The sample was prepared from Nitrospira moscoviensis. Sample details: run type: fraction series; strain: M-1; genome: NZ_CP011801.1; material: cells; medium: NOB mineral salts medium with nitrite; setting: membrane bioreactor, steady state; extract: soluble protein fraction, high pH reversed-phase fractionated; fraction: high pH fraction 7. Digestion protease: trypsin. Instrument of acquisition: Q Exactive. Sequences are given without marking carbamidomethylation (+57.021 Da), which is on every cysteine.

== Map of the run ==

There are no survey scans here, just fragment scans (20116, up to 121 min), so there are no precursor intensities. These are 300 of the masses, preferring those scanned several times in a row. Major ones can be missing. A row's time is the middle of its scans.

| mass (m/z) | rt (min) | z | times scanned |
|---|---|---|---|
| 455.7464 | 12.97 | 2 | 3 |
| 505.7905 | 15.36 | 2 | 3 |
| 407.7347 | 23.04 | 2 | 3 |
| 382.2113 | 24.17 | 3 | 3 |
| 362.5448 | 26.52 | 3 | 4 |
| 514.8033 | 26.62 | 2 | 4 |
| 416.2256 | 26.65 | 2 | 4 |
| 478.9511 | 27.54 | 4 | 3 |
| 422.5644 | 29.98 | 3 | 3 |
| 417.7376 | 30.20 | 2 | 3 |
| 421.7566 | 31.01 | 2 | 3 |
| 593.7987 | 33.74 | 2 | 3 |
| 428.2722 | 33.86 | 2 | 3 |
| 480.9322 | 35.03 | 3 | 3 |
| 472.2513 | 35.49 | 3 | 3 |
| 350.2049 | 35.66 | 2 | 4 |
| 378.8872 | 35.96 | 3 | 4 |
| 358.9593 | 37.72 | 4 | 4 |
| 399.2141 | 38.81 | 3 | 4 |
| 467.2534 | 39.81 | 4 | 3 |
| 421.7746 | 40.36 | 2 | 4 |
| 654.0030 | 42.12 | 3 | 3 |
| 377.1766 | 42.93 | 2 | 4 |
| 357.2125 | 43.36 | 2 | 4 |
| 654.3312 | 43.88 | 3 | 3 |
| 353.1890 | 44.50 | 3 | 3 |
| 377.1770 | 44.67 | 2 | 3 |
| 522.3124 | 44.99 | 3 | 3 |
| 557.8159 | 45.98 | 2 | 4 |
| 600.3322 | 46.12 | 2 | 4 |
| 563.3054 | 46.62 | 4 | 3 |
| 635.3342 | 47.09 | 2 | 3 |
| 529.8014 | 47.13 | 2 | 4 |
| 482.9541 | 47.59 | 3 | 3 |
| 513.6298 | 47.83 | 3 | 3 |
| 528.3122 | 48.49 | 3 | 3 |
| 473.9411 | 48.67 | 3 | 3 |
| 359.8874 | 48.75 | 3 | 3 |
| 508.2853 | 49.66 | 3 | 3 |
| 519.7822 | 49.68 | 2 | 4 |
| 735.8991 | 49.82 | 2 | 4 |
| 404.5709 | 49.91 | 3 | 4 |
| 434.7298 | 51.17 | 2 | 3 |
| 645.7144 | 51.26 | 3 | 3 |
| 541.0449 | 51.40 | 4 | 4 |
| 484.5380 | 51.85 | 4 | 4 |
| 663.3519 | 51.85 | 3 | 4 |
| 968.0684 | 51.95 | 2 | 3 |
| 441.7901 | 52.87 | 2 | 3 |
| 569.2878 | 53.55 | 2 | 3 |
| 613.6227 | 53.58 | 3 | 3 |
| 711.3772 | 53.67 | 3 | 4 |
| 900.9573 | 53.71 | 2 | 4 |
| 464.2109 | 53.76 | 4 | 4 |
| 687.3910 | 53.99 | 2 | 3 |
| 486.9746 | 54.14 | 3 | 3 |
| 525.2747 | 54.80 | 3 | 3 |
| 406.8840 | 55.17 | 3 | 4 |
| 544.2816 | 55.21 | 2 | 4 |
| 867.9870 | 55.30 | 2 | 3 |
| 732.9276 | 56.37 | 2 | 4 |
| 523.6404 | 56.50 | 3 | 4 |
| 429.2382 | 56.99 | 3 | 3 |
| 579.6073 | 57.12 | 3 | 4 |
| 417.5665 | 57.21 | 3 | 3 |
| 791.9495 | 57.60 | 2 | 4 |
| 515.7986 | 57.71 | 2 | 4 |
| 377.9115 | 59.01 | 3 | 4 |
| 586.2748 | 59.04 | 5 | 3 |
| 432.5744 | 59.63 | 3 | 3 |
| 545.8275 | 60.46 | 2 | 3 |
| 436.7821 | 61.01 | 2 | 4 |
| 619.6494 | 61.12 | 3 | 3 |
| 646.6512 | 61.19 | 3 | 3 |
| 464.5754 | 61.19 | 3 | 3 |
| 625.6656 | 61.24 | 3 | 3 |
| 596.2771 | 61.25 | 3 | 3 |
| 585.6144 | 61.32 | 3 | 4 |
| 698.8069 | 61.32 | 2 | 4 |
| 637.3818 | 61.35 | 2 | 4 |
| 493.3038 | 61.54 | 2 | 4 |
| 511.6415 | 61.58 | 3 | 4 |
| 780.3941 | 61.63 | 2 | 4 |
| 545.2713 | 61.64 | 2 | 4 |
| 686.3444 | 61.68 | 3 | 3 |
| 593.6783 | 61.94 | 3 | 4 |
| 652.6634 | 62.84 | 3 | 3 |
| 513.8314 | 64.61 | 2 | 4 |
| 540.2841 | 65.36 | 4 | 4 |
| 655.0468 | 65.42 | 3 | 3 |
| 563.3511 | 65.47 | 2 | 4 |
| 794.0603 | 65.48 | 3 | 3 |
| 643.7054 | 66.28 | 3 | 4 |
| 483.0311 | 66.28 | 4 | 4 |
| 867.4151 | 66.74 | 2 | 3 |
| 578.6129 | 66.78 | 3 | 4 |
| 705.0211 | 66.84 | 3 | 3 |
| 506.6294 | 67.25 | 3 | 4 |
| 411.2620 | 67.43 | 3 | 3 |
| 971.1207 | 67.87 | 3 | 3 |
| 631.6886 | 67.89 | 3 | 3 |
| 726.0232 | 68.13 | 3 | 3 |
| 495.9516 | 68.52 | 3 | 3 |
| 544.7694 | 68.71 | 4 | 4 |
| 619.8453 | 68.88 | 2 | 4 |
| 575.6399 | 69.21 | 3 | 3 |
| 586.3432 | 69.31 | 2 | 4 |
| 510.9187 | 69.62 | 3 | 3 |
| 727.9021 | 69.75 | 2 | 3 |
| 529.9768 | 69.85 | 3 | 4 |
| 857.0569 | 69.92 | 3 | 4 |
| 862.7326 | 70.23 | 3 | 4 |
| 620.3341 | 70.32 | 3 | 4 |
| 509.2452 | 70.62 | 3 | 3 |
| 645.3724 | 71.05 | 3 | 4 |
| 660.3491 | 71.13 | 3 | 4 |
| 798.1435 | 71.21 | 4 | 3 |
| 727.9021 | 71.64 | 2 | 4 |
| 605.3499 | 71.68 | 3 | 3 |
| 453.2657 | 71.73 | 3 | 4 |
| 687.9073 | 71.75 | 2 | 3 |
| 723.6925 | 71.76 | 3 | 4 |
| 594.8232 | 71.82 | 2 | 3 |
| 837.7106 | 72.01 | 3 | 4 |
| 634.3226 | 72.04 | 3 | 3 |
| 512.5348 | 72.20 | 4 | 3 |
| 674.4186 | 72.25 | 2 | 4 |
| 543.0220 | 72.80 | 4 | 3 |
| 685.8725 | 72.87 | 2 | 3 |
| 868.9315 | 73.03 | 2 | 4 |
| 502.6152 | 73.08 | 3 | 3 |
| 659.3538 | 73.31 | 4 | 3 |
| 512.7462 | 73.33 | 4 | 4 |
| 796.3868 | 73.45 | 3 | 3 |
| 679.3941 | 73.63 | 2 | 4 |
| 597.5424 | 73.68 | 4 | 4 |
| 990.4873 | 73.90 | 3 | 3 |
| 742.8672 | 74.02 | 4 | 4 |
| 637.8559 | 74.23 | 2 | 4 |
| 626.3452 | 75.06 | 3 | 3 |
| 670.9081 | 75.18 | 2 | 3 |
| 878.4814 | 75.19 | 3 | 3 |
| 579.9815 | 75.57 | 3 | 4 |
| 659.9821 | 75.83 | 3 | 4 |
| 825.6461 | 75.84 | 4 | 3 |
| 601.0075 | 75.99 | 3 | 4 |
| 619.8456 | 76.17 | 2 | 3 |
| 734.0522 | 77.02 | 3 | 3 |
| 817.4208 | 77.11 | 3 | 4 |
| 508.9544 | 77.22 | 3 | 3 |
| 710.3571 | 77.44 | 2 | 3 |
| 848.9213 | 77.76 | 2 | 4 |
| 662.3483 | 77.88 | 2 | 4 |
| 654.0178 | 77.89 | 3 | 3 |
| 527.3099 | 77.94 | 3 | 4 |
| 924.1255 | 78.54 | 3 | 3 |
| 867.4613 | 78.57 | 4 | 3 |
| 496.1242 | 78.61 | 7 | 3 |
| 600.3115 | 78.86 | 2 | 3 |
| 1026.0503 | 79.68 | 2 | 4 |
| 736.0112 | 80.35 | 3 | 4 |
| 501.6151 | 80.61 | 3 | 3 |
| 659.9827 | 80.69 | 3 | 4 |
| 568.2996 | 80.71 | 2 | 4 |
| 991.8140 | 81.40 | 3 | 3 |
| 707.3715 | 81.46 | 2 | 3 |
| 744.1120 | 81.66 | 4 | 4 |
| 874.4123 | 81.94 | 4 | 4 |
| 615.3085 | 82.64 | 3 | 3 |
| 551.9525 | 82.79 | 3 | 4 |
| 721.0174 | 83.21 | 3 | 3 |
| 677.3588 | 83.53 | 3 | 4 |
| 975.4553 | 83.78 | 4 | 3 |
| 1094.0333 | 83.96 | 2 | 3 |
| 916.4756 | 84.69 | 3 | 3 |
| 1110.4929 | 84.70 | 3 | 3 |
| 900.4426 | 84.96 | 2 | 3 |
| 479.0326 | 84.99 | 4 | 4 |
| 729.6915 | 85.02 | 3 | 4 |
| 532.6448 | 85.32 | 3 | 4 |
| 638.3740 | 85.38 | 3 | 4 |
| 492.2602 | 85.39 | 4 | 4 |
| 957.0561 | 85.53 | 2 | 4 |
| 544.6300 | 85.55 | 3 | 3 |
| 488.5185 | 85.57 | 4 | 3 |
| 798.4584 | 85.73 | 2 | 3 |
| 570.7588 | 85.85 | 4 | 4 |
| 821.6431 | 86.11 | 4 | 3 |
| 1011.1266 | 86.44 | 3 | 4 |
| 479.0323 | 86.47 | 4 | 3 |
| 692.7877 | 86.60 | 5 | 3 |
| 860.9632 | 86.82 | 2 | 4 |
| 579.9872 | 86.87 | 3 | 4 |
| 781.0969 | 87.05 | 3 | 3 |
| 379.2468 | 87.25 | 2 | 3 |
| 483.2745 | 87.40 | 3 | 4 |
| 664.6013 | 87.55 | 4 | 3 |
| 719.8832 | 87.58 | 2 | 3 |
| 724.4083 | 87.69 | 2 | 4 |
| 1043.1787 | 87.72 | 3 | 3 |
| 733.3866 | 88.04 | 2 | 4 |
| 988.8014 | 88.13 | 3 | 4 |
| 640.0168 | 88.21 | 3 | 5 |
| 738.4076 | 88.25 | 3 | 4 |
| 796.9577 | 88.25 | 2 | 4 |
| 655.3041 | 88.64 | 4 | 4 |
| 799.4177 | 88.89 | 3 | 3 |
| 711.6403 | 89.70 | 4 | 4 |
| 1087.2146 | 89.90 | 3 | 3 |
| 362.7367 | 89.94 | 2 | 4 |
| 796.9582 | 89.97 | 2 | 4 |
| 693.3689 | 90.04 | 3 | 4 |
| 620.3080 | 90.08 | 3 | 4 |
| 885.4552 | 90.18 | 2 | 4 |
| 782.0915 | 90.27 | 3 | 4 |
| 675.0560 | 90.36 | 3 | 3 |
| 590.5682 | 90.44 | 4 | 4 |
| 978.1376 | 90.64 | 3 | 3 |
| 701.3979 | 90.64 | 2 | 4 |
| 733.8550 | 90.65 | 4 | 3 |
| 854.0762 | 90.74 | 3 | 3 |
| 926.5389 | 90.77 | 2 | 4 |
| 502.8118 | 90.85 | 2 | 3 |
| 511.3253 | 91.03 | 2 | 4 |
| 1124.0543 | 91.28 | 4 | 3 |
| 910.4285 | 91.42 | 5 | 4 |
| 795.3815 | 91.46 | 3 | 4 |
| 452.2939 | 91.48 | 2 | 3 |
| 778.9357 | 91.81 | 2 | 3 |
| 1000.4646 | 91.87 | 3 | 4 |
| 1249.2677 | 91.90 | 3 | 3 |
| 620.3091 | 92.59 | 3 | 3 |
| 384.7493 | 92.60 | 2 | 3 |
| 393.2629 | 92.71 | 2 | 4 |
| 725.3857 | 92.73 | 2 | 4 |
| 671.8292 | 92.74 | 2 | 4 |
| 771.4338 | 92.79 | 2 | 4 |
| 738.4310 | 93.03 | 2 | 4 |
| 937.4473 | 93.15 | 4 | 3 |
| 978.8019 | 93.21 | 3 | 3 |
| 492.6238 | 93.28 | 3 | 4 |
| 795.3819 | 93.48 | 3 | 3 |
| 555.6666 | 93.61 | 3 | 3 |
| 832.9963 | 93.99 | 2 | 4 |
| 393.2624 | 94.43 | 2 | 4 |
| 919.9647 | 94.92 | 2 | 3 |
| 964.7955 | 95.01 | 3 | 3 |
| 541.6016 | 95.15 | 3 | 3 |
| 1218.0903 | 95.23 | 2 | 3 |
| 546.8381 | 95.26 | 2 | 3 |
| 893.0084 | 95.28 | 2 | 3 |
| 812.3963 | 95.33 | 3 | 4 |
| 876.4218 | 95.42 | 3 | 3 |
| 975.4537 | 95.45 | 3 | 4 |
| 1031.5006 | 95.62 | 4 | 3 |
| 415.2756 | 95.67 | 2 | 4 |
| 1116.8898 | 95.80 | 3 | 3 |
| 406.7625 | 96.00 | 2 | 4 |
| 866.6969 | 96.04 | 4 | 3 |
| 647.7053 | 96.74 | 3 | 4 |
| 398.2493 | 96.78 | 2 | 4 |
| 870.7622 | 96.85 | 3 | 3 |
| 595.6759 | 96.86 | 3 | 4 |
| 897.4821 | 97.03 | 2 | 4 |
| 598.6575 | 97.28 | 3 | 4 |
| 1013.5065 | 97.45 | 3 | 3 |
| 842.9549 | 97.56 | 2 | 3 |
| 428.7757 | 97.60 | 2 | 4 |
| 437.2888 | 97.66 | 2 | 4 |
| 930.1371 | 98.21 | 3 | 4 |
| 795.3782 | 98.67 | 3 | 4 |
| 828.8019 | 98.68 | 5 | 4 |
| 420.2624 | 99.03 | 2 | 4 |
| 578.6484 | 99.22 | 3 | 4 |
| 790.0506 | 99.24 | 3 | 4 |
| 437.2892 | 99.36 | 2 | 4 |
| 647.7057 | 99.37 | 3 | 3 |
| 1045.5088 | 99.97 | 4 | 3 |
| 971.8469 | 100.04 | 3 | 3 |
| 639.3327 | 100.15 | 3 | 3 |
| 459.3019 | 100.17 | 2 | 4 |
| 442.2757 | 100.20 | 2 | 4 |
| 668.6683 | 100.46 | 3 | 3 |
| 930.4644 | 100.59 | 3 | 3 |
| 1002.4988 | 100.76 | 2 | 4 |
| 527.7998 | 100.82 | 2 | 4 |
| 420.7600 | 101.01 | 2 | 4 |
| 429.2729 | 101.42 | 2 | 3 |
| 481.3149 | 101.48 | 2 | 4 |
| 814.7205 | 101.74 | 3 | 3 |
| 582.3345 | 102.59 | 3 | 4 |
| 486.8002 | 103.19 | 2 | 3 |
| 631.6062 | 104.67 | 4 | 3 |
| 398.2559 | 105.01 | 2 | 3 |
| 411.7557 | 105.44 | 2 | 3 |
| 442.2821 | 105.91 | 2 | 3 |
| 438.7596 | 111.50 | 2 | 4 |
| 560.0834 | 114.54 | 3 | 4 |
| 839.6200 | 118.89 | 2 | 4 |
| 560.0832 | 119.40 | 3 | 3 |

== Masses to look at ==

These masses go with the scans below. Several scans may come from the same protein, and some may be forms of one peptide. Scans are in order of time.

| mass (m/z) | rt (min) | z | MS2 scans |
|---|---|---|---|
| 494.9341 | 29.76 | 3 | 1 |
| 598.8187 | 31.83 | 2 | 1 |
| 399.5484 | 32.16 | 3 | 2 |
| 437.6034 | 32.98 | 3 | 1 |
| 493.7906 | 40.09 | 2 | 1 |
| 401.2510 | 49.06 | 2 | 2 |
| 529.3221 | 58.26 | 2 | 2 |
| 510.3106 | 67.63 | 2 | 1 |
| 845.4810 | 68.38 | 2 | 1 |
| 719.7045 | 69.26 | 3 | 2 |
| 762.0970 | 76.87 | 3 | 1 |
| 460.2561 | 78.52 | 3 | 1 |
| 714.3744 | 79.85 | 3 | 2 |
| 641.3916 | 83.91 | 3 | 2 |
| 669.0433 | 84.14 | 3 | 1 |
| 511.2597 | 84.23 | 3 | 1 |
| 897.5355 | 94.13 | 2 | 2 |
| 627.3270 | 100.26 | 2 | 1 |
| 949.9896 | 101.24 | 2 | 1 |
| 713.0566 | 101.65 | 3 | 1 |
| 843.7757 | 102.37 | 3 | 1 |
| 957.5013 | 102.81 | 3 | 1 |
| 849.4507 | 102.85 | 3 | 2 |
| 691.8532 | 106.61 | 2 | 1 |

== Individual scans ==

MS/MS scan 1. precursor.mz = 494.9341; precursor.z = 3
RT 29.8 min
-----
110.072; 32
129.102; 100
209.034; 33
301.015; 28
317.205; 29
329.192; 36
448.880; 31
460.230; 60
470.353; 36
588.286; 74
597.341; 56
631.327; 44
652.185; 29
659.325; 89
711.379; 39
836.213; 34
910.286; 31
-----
First choice: RTAMQALNTAHLR
Conf.: confident, 99%
Source protein: Putative Cytochrome P450 (NITMOv2_0520, A0A0K2G7L5)
Marked peaks: 110.072 is imm. H; 329.192 is b3; 460.230 is b4; 588.286 is b5; 597.341 is y5; 631.327 is a6; 659.325 is b6; 711.379 is y6

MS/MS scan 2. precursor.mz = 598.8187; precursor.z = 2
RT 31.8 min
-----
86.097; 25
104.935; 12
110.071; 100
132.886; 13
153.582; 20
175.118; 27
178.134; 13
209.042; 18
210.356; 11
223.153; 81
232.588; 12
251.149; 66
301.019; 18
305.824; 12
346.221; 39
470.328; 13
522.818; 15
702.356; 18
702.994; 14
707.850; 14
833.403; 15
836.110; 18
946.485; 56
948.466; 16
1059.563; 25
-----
First choice: HLLMAHTAFR
Conf.: confident, 99%
Source protein: Bifunctional uridylyltransferase/uridylyl-removing enzyme (glnD, A0A0K2GAR8)
Marked peaks: 86.097 is imm. L/I; 110.071 is imm. H; 175.118 is y1; 223.153 is a2; 251.149 is b2; 346.221 is b3-H2O; 702.356 is y6; 833.403 is y7; 946.485 is y8; 1059.563 is y9

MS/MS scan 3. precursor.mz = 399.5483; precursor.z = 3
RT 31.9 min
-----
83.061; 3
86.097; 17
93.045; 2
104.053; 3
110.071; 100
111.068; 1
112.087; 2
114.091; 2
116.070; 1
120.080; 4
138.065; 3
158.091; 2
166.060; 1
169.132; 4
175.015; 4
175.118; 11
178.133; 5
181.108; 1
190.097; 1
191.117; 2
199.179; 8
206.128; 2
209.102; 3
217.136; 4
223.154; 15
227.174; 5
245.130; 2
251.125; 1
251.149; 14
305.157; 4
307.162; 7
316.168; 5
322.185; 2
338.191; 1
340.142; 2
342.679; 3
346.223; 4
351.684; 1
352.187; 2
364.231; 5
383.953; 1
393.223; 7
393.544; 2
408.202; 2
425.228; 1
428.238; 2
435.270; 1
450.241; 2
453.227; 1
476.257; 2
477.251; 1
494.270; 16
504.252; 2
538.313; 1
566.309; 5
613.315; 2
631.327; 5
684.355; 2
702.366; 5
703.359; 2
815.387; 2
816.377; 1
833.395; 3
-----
The same neutral mass as scan 2, in a different charge state and at about the same time. Recurring here: that scan's b2, y1 and y6.
First choice: HLLMAHTAFR
Conf.: confident, 99%
Source protein: Bifunctional uridylyltransferase/uridylyl-removing enzyme (glnD, A0A0K2GAR8)
Marked peaks: 86.097 is imm. L/I; 104.053 is imm. M; 110.071 is imm. H; 112.087 is imm. R-NH3; 120.080 is imm. F; 158.091 is y1-NH3; 175.118 is y1; 181.108 is int(AH-CO); 199.179 is int(LL-CO); 209.102 is int(AH); 217.136 is int(LM-CO); 223.154 is a2; 227.174 is int(LL); 245.130 is int(LM); 251.149 is b2; 305.157 is y2-NH3; 307.162 is y5-H2O 2+; 316.168 is y5 2+; 322.185 is y2; 340.142 is int(MAH); 342.679 is y6-H2O 2+; 346.223 is b3-H2O; 351.684 is y6 2+; 352.187 is b6 2+; 364.231 is b3; 393.223 is y3; 393.544 is p-H2O 3+; 408.202 is y7-H2O 2+; 453.227 is int(LMAH); 476.257 is y4-H2O; 494.270 is y4; 538.313 is a5; 566.309 is b5; 613.315 is y5-H2O; 631.327 is y5; 684.355 is y6-H2O; 702.366 is y6; 815.387 is y7-H2O; 816.377 is y7-NH3

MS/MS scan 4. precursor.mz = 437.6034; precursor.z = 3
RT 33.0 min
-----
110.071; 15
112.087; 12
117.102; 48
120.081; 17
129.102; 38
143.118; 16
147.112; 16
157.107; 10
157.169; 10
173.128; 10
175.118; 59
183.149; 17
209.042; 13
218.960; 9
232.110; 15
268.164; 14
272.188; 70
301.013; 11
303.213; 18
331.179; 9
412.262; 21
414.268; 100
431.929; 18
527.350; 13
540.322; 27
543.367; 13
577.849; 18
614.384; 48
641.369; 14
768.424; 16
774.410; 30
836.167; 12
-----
First choice: RIAAQLDVIRR
Conf.: confident, 99%
Source protein: Bifunctional uridylyltransferase/uridylyl-removing enzyme (glnD, A0A0K2GAR8)
Marked peaks: 112.087 is imm. R-NH3; 157.107 is y1-H2O; 175.118 is y1; 272.188 is y4 2+; 412.262 is b4; 431.929 is p-NH3 3+; 540.322 is b5; 543.367 is y4; 577.849 is y10 2+; 641.369 is y5-NH3; 768.424 is b7
Likely co-fragmented peptide: VCSLPGIK, 2+, precursor 437.24. Ions: 147.112 is y1; 414.268 is y4; 527.350 is y5; 614.384 is y6; 774.410 is y7

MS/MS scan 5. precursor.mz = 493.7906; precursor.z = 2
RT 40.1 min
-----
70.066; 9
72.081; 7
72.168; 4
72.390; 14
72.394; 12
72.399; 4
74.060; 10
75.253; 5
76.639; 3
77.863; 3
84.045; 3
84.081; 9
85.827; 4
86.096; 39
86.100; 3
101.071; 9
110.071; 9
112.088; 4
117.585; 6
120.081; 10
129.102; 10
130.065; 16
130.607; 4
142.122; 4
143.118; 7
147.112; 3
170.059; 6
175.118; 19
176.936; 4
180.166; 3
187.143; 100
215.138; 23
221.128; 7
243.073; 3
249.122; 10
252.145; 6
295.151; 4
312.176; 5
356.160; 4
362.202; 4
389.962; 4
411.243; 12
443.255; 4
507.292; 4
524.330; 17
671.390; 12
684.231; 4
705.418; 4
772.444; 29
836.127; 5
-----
First choice: TLTFLVHR
Conf.: confident, 99%
Source protein: Bifunctional uridylyltransferase/uridylyl-removing enzyme (glnD, A0A0K2GAR8)
Marked peaks: 72.081 is imm. V; 74.060 is a1; 86.096 is imm. L/I; 110.071 is imm. H; 112.088 is imm. R-NH3; 120.081 is imm. F; 175.118 is y1; 187.143 is a2; 215.138 is b2; 221.128 is int(TF-CO); 249.122 is int(TF); 295.151 is y2-NH3; 312.176 is y2; 411.243 is y3; 524.330 is y4; 671.390 is y5; 772.444 is y6

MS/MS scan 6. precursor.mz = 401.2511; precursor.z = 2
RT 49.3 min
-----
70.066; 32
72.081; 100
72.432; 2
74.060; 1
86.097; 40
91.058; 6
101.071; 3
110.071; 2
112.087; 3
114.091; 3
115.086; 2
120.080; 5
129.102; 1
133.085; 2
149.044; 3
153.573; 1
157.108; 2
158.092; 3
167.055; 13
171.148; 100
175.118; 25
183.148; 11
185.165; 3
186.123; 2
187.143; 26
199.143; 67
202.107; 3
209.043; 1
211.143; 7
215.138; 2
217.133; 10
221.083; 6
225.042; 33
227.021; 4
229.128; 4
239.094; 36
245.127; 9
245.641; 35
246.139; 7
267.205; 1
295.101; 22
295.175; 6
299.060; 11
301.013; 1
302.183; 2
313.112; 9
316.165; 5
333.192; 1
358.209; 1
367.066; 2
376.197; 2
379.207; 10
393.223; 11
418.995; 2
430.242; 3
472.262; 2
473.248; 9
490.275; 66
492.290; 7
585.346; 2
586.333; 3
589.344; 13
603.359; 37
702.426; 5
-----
First choice: VVLPFAR
Conf.: confident, 99%
Source protein: Bifunctional uridylyltransferase/uridylyl-removing enzyme (glnD, A0A0K2GAR8)
Marked peaks: 70.066 is imm. P; 72.081 is imm. V; 86.097 is imm. L/I; 112.087 is imm. R-NH3; 120.080 is imm. F; 157.108 is y1-H2O; 158.092 is y1-NH3; 171.148 is a2; 175.118 is y1; 183.148 is int(LP-CO); 199.143 is b2; 211.143 is int(LP); 217.133 is int(PF-CO); 229.128 is y2-NH3; 245.127 is int(PF); 245.641 is y4 2+; 302.183 is y5 2+; 316.165 is int(PFA); 358.209 is int(LPF); 376.197 is y3-NH3; 393.223 is y3; 472.262 is y4-H2O; 473.248 is y4-NH3; 490.275 is y4; 586.333 is y5-NH3; 603.359 is y5; 702.426 is y6

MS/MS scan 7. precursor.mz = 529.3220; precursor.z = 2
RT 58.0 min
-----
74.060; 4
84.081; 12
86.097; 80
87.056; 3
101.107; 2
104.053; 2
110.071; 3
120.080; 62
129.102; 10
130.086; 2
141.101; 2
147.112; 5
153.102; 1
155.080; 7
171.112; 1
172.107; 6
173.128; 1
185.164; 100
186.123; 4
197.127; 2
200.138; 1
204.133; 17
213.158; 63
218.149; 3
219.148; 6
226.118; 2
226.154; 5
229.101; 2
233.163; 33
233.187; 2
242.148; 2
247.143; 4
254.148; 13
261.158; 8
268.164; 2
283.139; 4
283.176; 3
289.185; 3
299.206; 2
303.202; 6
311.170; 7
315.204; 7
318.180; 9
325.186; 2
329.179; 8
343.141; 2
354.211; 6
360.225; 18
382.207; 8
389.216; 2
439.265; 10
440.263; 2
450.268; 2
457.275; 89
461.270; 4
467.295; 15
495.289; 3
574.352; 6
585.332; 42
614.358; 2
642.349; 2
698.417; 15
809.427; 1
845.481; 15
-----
First choice: LVFLGAPGVGK
Conf.: confident, 99%
Source protein: Adenylate kinase (adk, A0A0K2G9N7)
Marked peaks: 84.081 is imm. K-NH3; 86.097 is imm. L/I; 101.107 is imm. K; 120.080 is imm. F; 129.102 is y1-H2O; 130.086 is y1-NH3; 147.112 is y1; 155.080 is int(PG); 171.112 is int(LG); 185.164 is a2; 204.133 is y2; 213.158 is b2; 219.148 is int(VF-CO); 226.118 is int(GAP); 233.163 is int(FL-CO); 242.148 is int(LGA); 247.143 is int(VF); 254.148 is int(PGV); 261.158 is int(FL); 283.139 is int(GAPG); 303.202 is y3; 311.170 is int(PGVG); 318.180 is int(FLG); 325.186 is int(APGV); 360.225 is b3; 389.216 is int(FLGA); 457.275 is y5; 585.332 is y7; 698.417 is b7; 845.481 is y9
Likely co-fragmented peptide: KGLPAPMNTVLTAAAK, 3+, precursor 528.30. Ions: 186.123 is b2; 218.149 is y2; 289.185 is y3; 299.206 is b3; 461.270 is y5; 467.295 is b5; 574.352 is y6; 809.427 is b8

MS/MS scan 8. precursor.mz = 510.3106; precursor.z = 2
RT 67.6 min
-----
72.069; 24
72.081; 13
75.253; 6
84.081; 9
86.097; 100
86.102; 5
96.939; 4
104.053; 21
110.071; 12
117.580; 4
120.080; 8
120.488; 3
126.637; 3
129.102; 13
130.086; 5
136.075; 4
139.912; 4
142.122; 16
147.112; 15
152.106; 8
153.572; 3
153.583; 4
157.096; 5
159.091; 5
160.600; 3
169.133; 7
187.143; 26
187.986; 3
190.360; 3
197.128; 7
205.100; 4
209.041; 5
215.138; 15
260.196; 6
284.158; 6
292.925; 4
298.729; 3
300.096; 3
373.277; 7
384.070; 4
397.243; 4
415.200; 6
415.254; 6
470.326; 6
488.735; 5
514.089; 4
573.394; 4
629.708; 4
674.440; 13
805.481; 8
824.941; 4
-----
First choice: LTMTSLLLK
Conf.: confident, 99%
Source protein: Dihydrolipoamide acetyltransferase component of pyruvate dehydrogenase complex (aceF, A0A0K2GHK3)
Marked peaks: 84.081 is imm. K-NH3; 86.097 is imm. L/I; 104.053 is imm. M; 129.102 is y1-H2O; 130.086 is y1-NH3; 147.112 is y1; 187.143 is a2; 197.128 is b2-H2O; 215.138 is b2; 260.196 is y2; 373.277 is y3; 415.254 is int(TSLL); 573.394 is y5; 674.440 is y6; 805.481 is y7

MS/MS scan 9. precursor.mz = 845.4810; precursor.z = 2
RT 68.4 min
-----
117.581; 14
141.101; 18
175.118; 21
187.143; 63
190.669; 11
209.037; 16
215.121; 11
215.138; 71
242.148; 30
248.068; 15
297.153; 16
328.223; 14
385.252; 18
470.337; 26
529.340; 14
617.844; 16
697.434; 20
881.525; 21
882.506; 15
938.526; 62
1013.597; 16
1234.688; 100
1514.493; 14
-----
First choice: TLLQPAQGPSPAALGIR
Conf.: confident, 99%
Source protein: General secretion pathway GspH domain-containing protein (NITMOv2_2109, A0A0K2GC39)
Marked peaks: 175.118 is y1; 187.143 is a2; 215.138 is b2; 242.148 is int(LQ); 297.153 is int(QPA); 328.223 is b3; 529.340 is y5; 617.844 is y13 2+; 697.434 is y7; 881.525 is y9; 938.526 is y10; 1234.688 is y13

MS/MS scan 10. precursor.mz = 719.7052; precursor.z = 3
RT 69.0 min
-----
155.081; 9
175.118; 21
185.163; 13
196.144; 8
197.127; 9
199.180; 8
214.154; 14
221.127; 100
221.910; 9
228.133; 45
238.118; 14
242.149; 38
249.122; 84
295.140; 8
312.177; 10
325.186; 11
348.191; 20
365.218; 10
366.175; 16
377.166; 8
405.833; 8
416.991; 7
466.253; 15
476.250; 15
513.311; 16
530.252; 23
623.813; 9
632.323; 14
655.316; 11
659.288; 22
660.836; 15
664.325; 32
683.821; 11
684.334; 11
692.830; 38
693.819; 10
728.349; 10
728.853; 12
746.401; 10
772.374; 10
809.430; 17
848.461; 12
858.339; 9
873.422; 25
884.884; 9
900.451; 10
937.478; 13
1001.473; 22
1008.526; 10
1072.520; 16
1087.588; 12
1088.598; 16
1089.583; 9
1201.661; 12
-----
First choice: TFVQILAGPGTAQTLEAM(ox)HR
Conf.: confident, 99%
Source protein: Bifunctional uridylyltransferase/uridylyl-removing enzyme (glnD, A0A0K2GAR8)
Marked peaks: 155.081 is int(GP); 175.118 is y1; 214.154 is int(QI-CO); 221.127 is a2; 228.133 is int(VQ); 242.149 is int(QI); 249.122 is b2; 312.177 is y2; 348.191 is b3; 466.253 is y4-CH4SO; 476.250 is b4; 530.252 is y4; 632.323 is y12-CH4SO 2+; 655.316 is y12-H2O 2+; 659.288 is y5; 660.836 is y13-CH4SO 2+; 664.325 is y12 2+; 683.821 is y13-H2O 2+; 684.334 is y13-NH3 2+; 692.830 is y13 2+; 728.349 is y14 2+; 728.853 is y14 2+ isotope; 772.374 is y6; 873.422 is y7; 937.478 is y8-CH4SO; 1001.473 is y8; 1072.520 is y9

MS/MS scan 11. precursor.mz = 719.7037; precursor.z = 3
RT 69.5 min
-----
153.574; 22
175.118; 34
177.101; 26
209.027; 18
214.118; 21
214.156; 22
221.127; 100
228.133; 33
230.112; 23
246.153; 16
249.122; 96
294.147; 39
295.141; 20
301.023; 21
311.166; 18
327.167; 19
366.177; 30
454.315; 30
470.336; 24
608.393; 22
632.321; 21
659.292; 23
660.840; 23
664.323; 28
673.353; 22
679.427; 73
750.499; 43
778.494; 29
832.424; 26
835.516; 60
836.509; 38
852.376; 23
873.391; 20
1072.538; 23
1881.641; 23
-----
Same precursor as scan 10 and at about the same time. Recurring here: that scan's b2, y1, y5, y9 and y12 2+.
First choice: TFVQILAGPGTAQTLEAM(ox)HR
Conf.: fairly confident, 90%
Source protein: Bifunctional uridylyltransferase/uridylyl-removing enzyme (glnD, A0A0K2GAR8)
Marked peaks: 175.118 is y1; 221.127 is a2; 230.112 is y3 2+; 249.122 is b2; 327.167 is int(PGTA); 632.321 is y12-CH4SO 2+; 659.292 is y5; 664.323 is y12 2+; 832.424 is y16-H2O 2+; 1072.538 is y9

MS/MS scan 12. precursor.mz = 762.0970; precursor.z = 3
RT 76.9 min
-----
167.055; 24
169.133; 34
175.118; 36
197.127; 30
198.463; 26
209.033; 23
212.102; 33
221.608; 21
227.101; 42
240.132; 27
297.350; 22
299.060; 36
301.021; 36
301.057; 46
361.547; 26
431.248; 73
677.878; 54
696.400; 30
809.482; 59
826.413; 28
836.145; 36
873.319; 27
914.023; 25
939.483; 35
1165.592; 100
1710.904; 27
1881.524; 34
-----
First choice: KNPAATLIPVIPEITGNIEHR selected as M+1
Conf.: fairly confident, 90%
Source protein: Glutamate 5-kinase (proB, A0A0K2G8X7)
Marked peaks: 175.118 is y1; 240.132 is int(PAA); 696.400 is b7; 809.482 is b8; 826.413 is y7; 1165.592 is y10

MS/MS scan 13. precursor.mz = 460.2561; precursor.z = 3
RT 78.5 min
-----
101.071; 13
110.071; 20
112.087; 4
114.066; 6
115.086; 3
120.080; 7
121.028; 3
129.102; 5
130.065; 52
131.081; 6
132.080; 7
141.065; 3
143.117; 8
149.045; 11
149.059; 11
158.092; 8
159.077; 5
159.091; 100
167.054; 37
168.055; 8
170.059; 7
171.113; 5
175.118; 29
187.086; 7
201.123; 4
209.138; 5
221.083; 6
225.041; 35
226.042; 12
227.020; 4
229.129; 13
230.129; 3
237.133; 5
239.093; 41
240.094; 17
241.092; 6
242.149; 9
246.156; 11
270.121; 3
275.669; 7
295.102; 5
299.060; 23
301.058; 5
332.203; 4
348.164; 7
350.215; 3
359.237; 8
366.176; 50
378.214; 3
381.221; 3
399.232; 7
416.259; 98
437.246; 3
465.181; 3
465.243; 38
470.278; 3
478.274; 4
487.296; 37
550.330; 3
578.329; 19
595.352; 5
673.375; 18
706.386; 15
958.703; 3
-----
First choice: DLHVLQWAGLAR
Conf.: confident, 99%
Source protein: Bifunctional uridylyltransferase/uridylyl-removing enzyme (glnD, A0A0K2GAR8)
Marked peaks: 101.071 is imm. Q; 110.071 is imm. H; 112.087 is imm. R-NH3; 143.117 is int(GL-CO); 158.092 is y1-NH3; 159.091 is imm. W; 171.113 is int(GL); 175.118 is y1; 201.123 is a2; 209.138 is int(HV-CO); 229.129 is y2-NH3; 237.133 is int(HV); 242.149 is int(LQ); 246.156 is y2; 348.164 is b3-H2O; 350.215 is int(LHV); 359.237 is y3; 366.176 is b3; 399.232 is y4-NH3; 416.259 is y4; 437.246 is a4; 465.243 is b4; 478.274 is int(HVLQ); 487.296 is y5; 550.330 is a5; 578.329 is b5; 673.375 is y6; 706.386 is b6

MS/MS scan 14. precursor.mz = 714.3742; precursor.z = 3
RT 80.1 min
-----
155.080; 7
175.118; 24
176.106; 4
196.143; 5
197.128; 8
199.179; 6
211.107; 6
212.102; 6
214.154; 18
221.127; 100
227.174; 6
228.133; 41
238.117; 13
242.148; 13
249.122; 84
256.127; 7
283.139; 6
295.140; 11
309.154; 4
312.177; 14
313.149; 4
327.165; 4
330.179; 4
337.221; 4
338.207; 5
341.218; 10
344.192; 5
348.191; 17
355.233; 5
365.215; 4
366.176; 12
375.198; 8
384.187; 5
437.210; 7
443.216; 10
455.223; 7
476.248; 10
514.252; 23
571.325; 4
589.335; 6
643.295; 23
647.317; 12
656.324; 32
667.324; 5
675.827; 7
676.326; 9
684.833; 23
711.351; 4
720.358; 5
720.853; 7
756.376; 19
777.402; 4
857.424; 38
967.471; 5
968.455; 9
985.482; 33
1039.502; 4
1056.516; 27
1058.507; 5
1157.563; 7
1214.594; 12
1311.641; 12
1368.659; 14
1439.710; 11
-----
Relative to scan 11, the neutral mass is about 15.99 Da lighter. Shared peaks include scan 11's b2 and y1. Shifted by that mass, divided by the ion's charge: that scan's y5 to 643.295, y12 2+ to 656.324.
First choice: TFVQILAGPGTAQTLEAMHR
Conf.: confident, 99%
Source protein: Bifunctional uridylyltransferase/uridylyl-removing enzyme (glnD, A0A0K2GAR8)
Marked peaks: 155.080 is int(GP); 175.118 is y1; 199.179 is int(IL-CO); 212.102 is int(GPG); 214.154 is int(QI-CO); 221.127 is a2; 227.174 is int(IL); 228.133 is int(VQ); 238.117 is int(PGT-H2O); 242.148 is int(QI); 249.122 is b2; 256.127 is int(PGT); 283.139 is int(AGPG); 312.177 is y2; 313.149 is y5-H2O 2+; 327.165 is int(PGTA); 330.179 is b3-H2O; 341.218 is int(VQI); 348.191 is b3; 355.233 is int(QIL); 375.198 is int(FVQ); 443.216 is y3; 455.223 is int(PGTAQ); 476.248 is b4; 514.252 is y4; 571.325 is b5-H2O; 589.335 is b5; 643.295 is y5; 647.317 is y12-H2O 2+; 656.324 is y12 2+; 675.827 is y13-H2O 2+; 676.326 is y13-NH3 2+; 684.833 is y13 2+; 711.351 is y14-H2O 2+; 720.358 is y14 2+; 720.853 is y14 2+ isotope; 756.376 is y6; 857.424 is y7; 967.471 is y8-H2O; 968.455 is y8-NH3; 985.482 is y8; 1039.502 is y9-NH3; 1056.516 is y9; 1157.563 is y10; 1214.594 is y11; 1311.641 is y12; 1368.659 is y13; 1439.710 is y14

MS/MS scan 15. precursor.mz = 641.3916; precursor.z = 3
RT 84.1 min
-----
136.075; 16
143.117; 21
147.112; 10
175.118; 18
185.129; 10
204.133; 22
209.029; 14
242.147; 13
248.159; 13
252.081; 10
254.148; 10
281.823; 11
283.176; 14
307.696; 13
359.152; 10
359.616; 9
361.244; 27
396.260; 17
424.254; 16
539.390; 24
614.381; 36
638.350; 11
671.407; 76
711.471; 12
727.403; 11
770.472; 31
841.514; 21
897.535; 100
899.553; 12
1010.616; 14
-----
First choice: KLLALTAADIAAVGPGVLTK
Conf.: confident, 99%
Source protein: Bifunctional uridylyltransferase/uridylyl-removing enzyme (glnD, A0A0K2GAR8)
Marked peaks: 147.112 is y1; 185.129 is int(LA); 242.147 is int(AAV); 248.159 is y2; 254.148 is int(VGP); 307.696 is y6 2+; 359.152 is int(TAAD); 361.244 is y3; 539.390 is b5; 614.381 is y6; 671.407 is y7; 711.471 is b7; 770.472 is y8; 841.514 is y9; 897.535 is b9; 1010.616 is b10

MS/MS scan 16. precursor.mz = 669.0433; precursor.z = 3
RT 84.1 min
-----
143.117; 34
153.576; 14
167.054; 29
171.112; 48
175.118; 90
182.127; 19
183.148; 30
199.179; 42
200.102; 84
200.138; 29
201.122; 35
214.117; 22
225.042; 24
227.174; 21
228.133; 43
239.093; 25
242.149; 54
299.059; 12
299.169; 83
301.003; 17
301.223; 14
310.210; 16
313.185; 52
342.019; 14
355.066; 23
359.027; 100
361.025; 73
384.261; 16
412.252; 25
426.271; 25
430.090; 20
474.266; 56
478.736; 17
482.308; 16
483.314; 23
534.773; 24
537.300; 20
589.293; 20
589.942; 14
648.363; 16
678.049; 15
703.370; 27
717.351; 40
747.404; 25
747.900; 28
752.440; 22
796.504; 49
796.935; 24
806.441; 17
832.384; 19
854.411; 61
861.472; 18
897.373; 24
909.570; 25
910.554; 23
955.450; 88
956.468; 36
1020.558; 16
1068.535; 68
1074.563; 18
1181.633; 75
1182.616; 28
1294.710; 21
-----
First choice: LGIQVAQILLTHQDLADR selected as M+1
Conf.: confident, 98%
Source protein: Glutamate 5-kinase (proB, A0A0K2G8X7)
Marked peaks: 143.117 is a2; 171.112 is b2; 175.118 is y1; 299.169 is int(GIQ); 313.185 is int(AQI); 384.261 is a4; 412.252 is b4; 426.271 is int(AQIL); 474.266 is y4; 534.773 is y9 2+; 589.293 is y5; 703.370 is y12-NH3 2+; 717.351 is y6; 747.404 is y13 2+; 747.900 is y13 2+ isotope; 796.935 is y14 2+; 854.411 is y7; 955.450 is y8; 1068.535 is y9; 1181.633 is y10; 1294.710 is y11

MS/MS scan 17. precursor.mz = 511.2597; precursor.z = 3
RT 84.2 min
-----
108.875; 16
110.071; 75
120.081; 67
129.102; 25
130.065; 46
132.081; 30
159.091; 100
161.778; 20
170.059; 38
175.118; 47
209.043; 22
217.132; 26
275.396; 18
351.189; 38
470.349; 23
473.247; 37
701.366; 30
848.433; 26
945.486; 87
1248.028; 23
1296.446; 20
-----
First choice: WSDVVPFHLFER
Conf.: fairly confident, 90%
Source protein: HTH luxR-type domain-containing protein (NITMOv2_3216, A0A0K2GF79)
Marked peaks: 110.071 is imm. H; 120.081 is imm. F; 159.091 is imm. W; 175.118 is y1; 351.189 is y5 2+; 473.247 is y7 2+; 701.366 is y5; 848.433 is y6; 945.486 is y7

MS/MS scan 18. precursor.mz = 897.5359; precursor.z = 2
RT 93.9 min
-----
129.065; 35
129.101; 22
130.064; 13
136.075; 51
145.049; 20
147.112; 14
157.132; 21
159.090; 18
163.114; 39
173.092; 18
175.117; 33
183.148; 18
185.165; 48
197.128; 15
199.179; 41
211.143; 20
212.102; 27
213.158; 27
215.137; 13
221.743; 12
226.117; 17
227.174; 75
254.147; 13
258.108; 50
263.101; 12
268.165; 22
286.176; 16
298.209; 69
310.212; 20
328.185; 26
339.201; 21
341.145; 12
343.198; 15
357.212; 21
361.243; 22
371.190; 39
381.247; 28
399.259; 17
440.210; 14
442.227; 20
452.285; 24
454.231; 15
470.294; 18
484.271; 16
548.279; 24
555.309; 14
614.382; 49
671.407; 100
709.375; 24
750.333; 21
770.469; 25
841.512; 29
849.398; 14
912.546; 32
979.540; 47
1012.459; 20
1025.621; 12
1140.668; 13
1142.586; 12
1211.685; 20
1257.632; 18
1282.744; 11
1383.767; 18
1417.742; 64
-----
Relative to scan 15, the neutral mass is about 128.10 Da lighter. Recurring here: that scan's y1, y3, y6, y7, y8 and y9.
First choice: LLALTAADIAAVGPGVLTK
Conf.: confident, 99%
Source protein: Bifunctional uridylyltransferase/uridylyl-removing enzyme (glnD, A0A0K2GAR8)
Marked peaks: 129.101 is y1-H2O; 147.112 is y1; 199.179 is a2; 212.102 is int(GPG); 227.174 is b2; 254.147 is int(VGP); 258.108 is int(AAD); 268.165 is int(ALT-H2O); 286.176 is int(ALT); 298.209 is b3; 357.212 is int(ALTA); 361.243 is y3; 371.190 is int(AADI); 399.259 is int(LALT); 614.382 is y6; 671.407 is y7; 770.469 is y8; 841.512 is y9; 912.546 is y10; 1025.621 is y11; 1140.668 is y12; 1211.685 is y13; 1282.744 is y14; 1383.767 is y15

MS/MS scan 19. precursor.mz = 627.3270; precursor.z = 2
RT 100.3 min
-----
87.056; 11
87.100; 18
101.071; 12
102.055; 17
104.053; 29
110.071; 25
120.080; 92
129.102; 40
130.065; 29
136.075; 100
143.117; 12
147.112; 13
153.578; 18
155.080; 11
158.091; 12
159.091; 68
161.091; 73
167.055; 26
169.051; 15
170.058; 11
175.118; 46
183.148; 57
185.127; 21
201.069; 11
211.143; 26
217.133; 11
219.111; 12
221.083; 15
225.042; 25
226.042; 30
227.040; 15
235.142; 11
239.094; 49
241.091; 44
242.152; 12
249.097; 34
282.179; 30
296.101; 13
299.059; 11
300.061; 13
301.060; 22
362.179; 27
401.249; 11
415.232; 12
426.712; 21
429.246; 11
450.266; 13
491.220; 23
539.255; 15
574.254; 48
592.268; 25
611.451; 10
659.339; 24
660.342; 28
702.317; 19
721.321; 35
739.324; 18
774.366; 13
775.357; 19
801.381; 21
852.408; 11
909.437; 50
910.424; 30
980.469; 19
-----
First choice: (pyro)-QHIETFLGAIAA
Conf.: confident, 99%
Source protein: Bifunctional uridylyltransferase/uridylyl-removing enzyme (glnD, A0A0K2GAR8)
Marked peaks: 101.071 is imm. Q; 102.055 is imm. E; 110.071 is imm. H; 120.080 is imm. F; 161.091 is y2; 249.097 is b2; 362.179 is b3; 426.712 is b7 2+; 491.220 is b4; 574.254 is b5-H2O; 592.268 is b5; 721.321 is b6-H2O; 739.324 is b6; 852.408 is b7; 909.437 is b8; 980.469 is b9

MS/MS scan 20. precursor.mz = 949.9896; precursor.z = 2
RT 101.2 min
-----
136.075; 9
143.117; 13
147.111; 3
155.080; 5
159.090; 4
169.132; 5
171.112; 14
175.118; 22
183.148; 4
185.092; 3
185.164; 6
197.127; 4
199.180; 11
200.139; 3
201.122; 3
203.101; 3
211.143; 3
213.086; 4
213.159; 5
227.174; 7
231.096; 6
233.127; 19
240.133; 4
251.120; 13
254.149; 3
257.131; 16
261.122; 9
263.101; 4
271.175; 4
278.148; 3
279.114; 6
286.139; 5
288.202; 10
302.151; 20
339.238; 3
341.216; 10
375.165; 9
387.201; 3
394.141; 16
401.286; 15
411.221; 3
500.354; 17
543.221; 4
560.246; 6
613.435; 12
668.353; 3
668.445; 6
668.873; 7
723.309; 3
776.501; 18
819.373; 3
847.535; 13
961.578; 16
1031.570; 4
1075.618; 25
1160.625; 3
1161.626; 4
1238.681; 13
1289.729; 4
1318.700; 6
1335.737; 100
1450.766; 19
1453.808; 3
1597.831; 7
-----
First choice: GLMFDPYNNAYIVILR
Conf.: confident, 99%
Source protein: BFN domain-containing protein (NITMOv2_1764, A0A0K2GBD7)
Marked peaks: 136.075 is imm. Y; 143.117 is a2; 171.112 is b2; 175.118 is y1; 185.092 is int(DP-CO); 185.164 is int(IV-CO); 199.180 is int(IL-CO); 213.086 is int(DP); 213.159 is int(IV); 227.174 is int(IL); 233.127 is int(PY-CO); 251.120 is int(MF-CO); 261.122 is int(PY); 263.101 is int(FD); 271.175 is y2-NH3; 279.114 is int(MF); 288.202 is y2; 302.151 is b3; 375.165 is int(PYN); 394.141 is int(MFD); 401.286 is y3; 500.354 is y4; 560.246 is int(PYNNA); 613.435 is y5; 723.309 is int(PYNNAY); 776.501 is y6; 847.535 is y7; 961.578 is y8; 1075.618 is y9; 1238.681 is y10; 1318.700 is y11-NH3; 1335.737 is y11; 1450.766 is y12; 1597.831 is y13

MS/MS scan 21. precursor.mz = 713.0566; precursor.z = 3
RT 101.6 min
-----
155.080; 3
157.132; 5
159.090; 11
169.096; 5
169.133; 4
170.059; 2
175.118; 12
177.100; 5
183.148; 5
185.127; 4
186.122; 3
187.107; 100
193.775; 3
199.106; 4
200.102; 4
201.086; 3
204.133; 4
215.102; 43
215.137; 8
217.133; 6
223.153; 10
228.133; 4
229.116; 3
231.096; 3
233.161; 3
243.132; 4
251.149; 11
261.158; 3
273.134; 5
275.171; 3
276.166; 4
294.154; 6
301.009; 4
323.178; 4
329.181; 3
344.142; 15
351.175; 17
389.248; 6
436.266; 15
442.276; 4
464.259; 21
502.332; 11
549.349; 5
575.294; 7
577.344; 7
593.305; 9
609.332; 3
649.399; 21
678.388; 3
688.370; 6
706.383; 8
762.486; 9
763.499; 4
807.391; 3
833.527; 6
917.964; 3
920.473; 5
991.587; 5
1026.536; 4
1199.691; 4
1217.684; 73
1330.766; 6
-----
First choice: DVELGGVHIPEGTAIFLLTR
Conf.: confident, 99%
Source protein: Putative Cytochrome P450 (NITMOv2_0520, A0A0K2G7L5)
Marked peaks: 157.132 is int(AI-CO); 175.118 is y1; 185.127 is int(AI); 186.122 is y3-H2O 2+; 187.107 is a2; 215.102 is b2; 215.137 is int(LT); 223.153 is int(HI-CO); 228.133 is int(LGG); 229.116 is int(VE); 233.161 is int(IF-CO); 243.132 is int(EL); 251.149 is int(HI); 261.158 is int(IF); 276.166 is y2; 294.154 is int(GVH); 344.142 is b3; 351.175 is int(GGVH); 389.248 is y3; 502.332 is y4; 649.399 is y5; 762.486 is y6; 807.391 is b8; 833.527 is y7; 920.473 is b9; 991.587 is y9; 1217.684 is y11; 1330.766 is y12

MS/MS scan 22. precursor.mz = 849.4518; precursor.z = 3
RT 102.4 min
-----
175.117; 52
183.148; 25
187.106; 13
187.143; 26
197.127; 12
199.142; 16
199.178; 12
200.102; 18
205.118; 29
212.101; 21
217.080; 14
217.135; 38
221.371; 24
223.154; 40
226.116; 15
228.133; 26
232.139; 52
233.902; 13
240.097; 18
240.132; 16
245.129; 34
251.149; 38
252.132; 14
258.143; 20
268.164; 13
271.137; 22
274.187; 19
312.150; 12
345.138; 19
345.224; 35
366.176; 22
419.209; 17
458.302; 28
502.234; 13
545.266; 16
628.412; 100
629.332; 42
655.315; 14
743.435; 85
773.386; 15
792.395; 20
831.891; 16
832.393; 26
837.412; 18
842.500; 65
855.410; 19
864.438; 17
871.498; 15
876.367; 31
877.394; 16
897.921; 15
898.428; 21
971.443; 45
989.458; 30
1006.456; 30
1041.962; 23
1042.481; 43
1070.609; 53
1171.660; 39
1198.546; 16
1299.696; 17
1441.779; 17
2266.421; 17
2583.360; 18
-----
First choice: LM(ox)EGASGTEIVAAQTDLVDGLIIGR selected as M+1
Conf.: fairly confident, 90%
Source protein: Bifunctional uridylyltransferase/uridylyl-removing enzyme (glnD, A0A0K2GAR8)
Marked peaks: 175.117 is y1; 197.127 is b2-CH4SO; 232.139 is y2; 271.137 is int(AAQ); 345.138 is int(QTD); 345.224 is y3; 458.302 is y4; 628.412 is y6; 743.435 is y7; 842.500 is y8; 1070.609 is y10; 1171.660 is y11; 1299.696 is y12; 1441.779 is y14

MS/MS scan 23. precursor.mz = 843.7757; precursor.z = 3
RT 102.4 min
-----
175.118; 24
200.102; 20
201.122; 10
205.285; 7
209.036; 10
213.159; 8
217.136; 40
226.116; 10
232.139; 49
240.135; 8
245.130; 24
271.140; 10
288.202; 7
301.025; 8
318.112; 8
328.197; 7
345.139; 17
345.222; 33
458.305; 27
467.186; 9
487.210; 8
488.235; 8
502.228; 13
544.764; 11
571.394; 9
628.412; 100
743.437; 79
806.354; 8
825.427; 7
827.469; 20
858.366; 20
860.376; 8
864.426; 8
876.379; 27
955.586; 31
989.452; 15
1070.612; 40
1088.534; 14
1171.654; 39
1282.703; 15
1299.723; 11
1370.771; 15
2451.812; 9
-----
First choice: LMEGASGTEIVAAQTDLVDGLIIGR
Conf.: confident, 99%
Source protein: Bifunctional uridylyltransferase/uridylyl-removing enzyme (glnD, A0A0K2GAR8)
Marked peaks: 175.118 is y1; 200.102 is int(AQ); 213.159 is int(IV); 217.136 is a2; 232.139 is y2; 245.130 is b2; 271.140 is int(AAQ); 318.112 is int(MEG); 328.197 is y3-NH3; 345.139 is int(QTD); 345.222 is y3; 458.305 is y4; 502.228 is b5; 571.394 is y5; 628.412 is y6; 743.437 is y7; 827.469 is y16 2+; 858.366 is b9-H2O; 876.379 is b9; 955.586 is y9; 989.452 is b10; 1070.612 is y10; 1088.534 is b11; 1171.654 is y11; 1282.703 is y12-NH3; 1299.723 is y12; 1370.771 is y13

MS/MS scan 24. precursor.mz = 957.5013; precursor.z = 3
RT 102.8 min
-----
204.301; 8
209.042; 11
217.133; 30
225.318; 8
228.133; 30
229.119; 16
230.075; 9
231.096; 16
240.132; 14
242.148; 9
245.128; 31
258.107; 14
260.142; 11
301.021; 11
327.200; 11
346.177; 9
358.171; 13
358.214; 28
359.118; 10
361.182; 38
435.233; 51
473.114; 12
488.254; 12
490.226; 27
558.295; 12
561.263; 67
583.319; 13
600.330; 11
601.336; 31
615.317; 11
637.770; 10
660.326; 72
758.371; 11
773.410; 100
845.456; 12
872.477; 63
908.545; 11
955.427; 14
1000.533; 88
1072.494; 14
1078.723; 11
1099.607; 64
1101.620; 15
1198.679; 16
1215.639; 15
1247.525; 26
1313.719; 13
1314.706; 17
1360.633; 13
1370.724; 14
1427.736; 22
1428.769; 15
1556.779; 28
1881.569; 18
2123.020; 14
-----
First choice: MKVELPFLAEGVEGGDVVQVLVAEGER
Conf.: confident, 99%
Source protein: Dihydrolipoamide acetyltransferase component of pyruvate dehydrogenase complex (aceF, A0A0K2GHK3)
Marked peaks: 217.133 is int(PF-CO); 228.133 is int(VQ); 229.119 is int(VE); 230.075 is int(GGD); 245.128 is int(PF); 258.107 is int(AEG); 260.142 is b2; 327.200 is int(VVQ); 358.214 is int(LPF); 359.118 is int(EGGD); 361.182 is y3; 488.254 is b4; 490.226 is y4; 561.263 is y5; 583.319 is b5-H2O; 601.336 is b5; 660.326 is y6; 773.410 is y7; 845.456 is b7; 872.477 is y8; 1000.533 is y9; 1099.607 is y10; 1198.679 is y11; 1215.639 is b11; 1313.719 is y12; 1314.706 is b12; 1370.724 is y13; 1427.736 is y14; 1556.779 is y15

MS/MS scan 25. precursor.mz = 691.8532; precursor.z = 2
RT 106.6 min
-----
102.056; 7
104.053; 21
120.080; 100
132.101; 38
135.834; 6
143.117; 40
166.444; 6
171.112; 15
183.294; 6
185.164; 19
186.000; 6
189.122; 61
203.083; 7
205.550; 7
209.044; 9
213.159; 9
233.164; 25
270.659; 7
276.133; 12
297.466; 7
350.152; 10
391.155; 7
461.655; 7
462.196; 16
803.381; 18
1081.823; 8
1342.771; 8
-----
First choice: VLEDFQAMFLGL
Conf.: fairly confident, 90%
Source protein: Dihydrolipoamide acetyltransferase component of pyruvate dehydrogenase complex (aceF, A0A0K2GHK3)
Marked peaks: 102.056 is imm. E; 104.053 is imm. M; 120.080 is imm. F; 132.101 is y1; 171.112 is y2-H2O; 185.164 is a2; 189.122 is y2; 203.083 is int(AM); 213.159 is b2; 276.133 is int(FQ); 350.152 is int(AMF); 462.196 is int(DFQA); 803.381 is b7

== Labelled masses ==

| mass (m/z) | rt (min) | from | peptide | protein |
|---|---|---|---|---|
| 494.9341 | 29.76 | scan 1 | RTAMQALNTAHLR | Putative Cytochrome P450 (A0A0K2G7L5) |
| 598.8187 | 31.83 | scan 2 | HLLMAHTAFR | glnD |
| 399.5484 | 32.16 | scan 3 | HLLMAHTAFR | glnD |
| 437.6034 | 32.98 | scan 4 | RIAAQLDVIRR | glnD |
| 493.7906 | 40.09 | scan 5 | TLTFLVHR | glnD |
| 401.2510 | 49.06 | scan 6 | VVLPFAR | glnD |
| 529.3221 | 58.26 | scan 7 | LVFLGAPGVGK | adk |
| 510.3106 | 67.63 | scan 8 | LTMTSLLLK | aceF |
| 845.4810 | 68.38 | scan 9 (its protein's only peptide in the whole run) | TLLQPAQGPSPAALGIR | General secretion pathway GspH domain-containing protein (A0A0K2GC39) (rests on one peptide) |
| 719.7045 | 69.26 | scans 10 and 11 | TFVQILAGPGTAQTLEAM(ox)HR | glnD |
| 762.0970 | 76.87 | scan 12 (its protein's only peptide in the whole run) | KNPAATLIPVIPEITGNIEHR selected as M+1 | proB (rests on one peptide) |
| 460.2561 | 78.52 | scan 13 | DLHVLQWAGLAR | glnD |
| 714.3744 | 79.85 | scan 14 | TFVQILAGPGTAQTLEAMHR | glnD |
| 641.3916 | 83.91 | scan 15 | KLLALTAADIAAVGPGVLTK | glnD |
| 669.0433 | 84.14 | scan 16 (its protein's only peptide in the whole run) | LGIQVAQILLTHQDLADR selected as M+1 | proB (rests on one peptide) |
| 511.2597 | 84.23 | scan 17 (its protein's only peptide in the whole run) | WSDVVPFHLFER | HTH luxR-type domain-containing protein (A0A0K2GF79) (rests on one peptide) |
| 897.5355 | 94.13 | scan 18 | LLALTAADIAAVGPGVLTK | glnD |
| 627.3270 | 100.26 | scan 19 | (pyro)-QHIETFLGAIAA | glnD |
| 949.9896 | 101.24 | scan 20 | GLMFDPYNNAYIVILR | BFN domain-containing protein (A0A0K2GBD7) |
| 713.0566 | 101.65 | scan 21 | DVELGGVHIPEGTAIFLLTR | Putative Cytochrome P450 (A0A0K2G7L5) |
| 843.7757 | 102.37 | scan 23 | LMEGASGTEIVAAQTDLVDGLIIGR | glnD |
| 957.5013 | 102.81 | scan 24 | MKVELPFLAEGVEGGDVVQVLVAEGER | aceF |
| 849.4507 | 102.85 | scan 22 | LM(ox)EGASGTEIVAAQTDLVDGLIIGR selected as M+1 | glnD |
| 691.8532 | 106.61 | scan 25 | VLEDFQAMFLGL | aceF |

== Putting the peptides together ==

- Scans 1 and 21: 2 peptides of Putative Cytochrome P450 (NITMOv2_0520, A0A0K2G7L5). These scans cover residues 130-142 and 376-395 of its 515 residues.
- Scans 2, 3, 4, 5, 6, 10, 11, 13, 14, 15, 18, 19, 22 and 23: 10 peptides of Bifunctional uridylyltransferase/uridylyl-removing enzyme (glnD, A0A0K2GAR8). These scans cover residues 32-56, 218-229, 413-432, 535-552, 560-566, 576-595, 668-678 and 880-891 of its 891 residues.
- Scans 8, 24 and 25: 3 peptides of Dihydrolipoamide acetyltransferase component of pyruvate dehydrogenase complex (aceF, A0A0K2GHK3). These scans cover residues 1-27, 268-276 and 432-443 of its 443 residues.
- Scans 12 and 16: 2 peptides of Glutamate 5-kinase (proB, A0A0K2G8X7). These scans cover residues 99-116 and 186-206 of its 373 residues.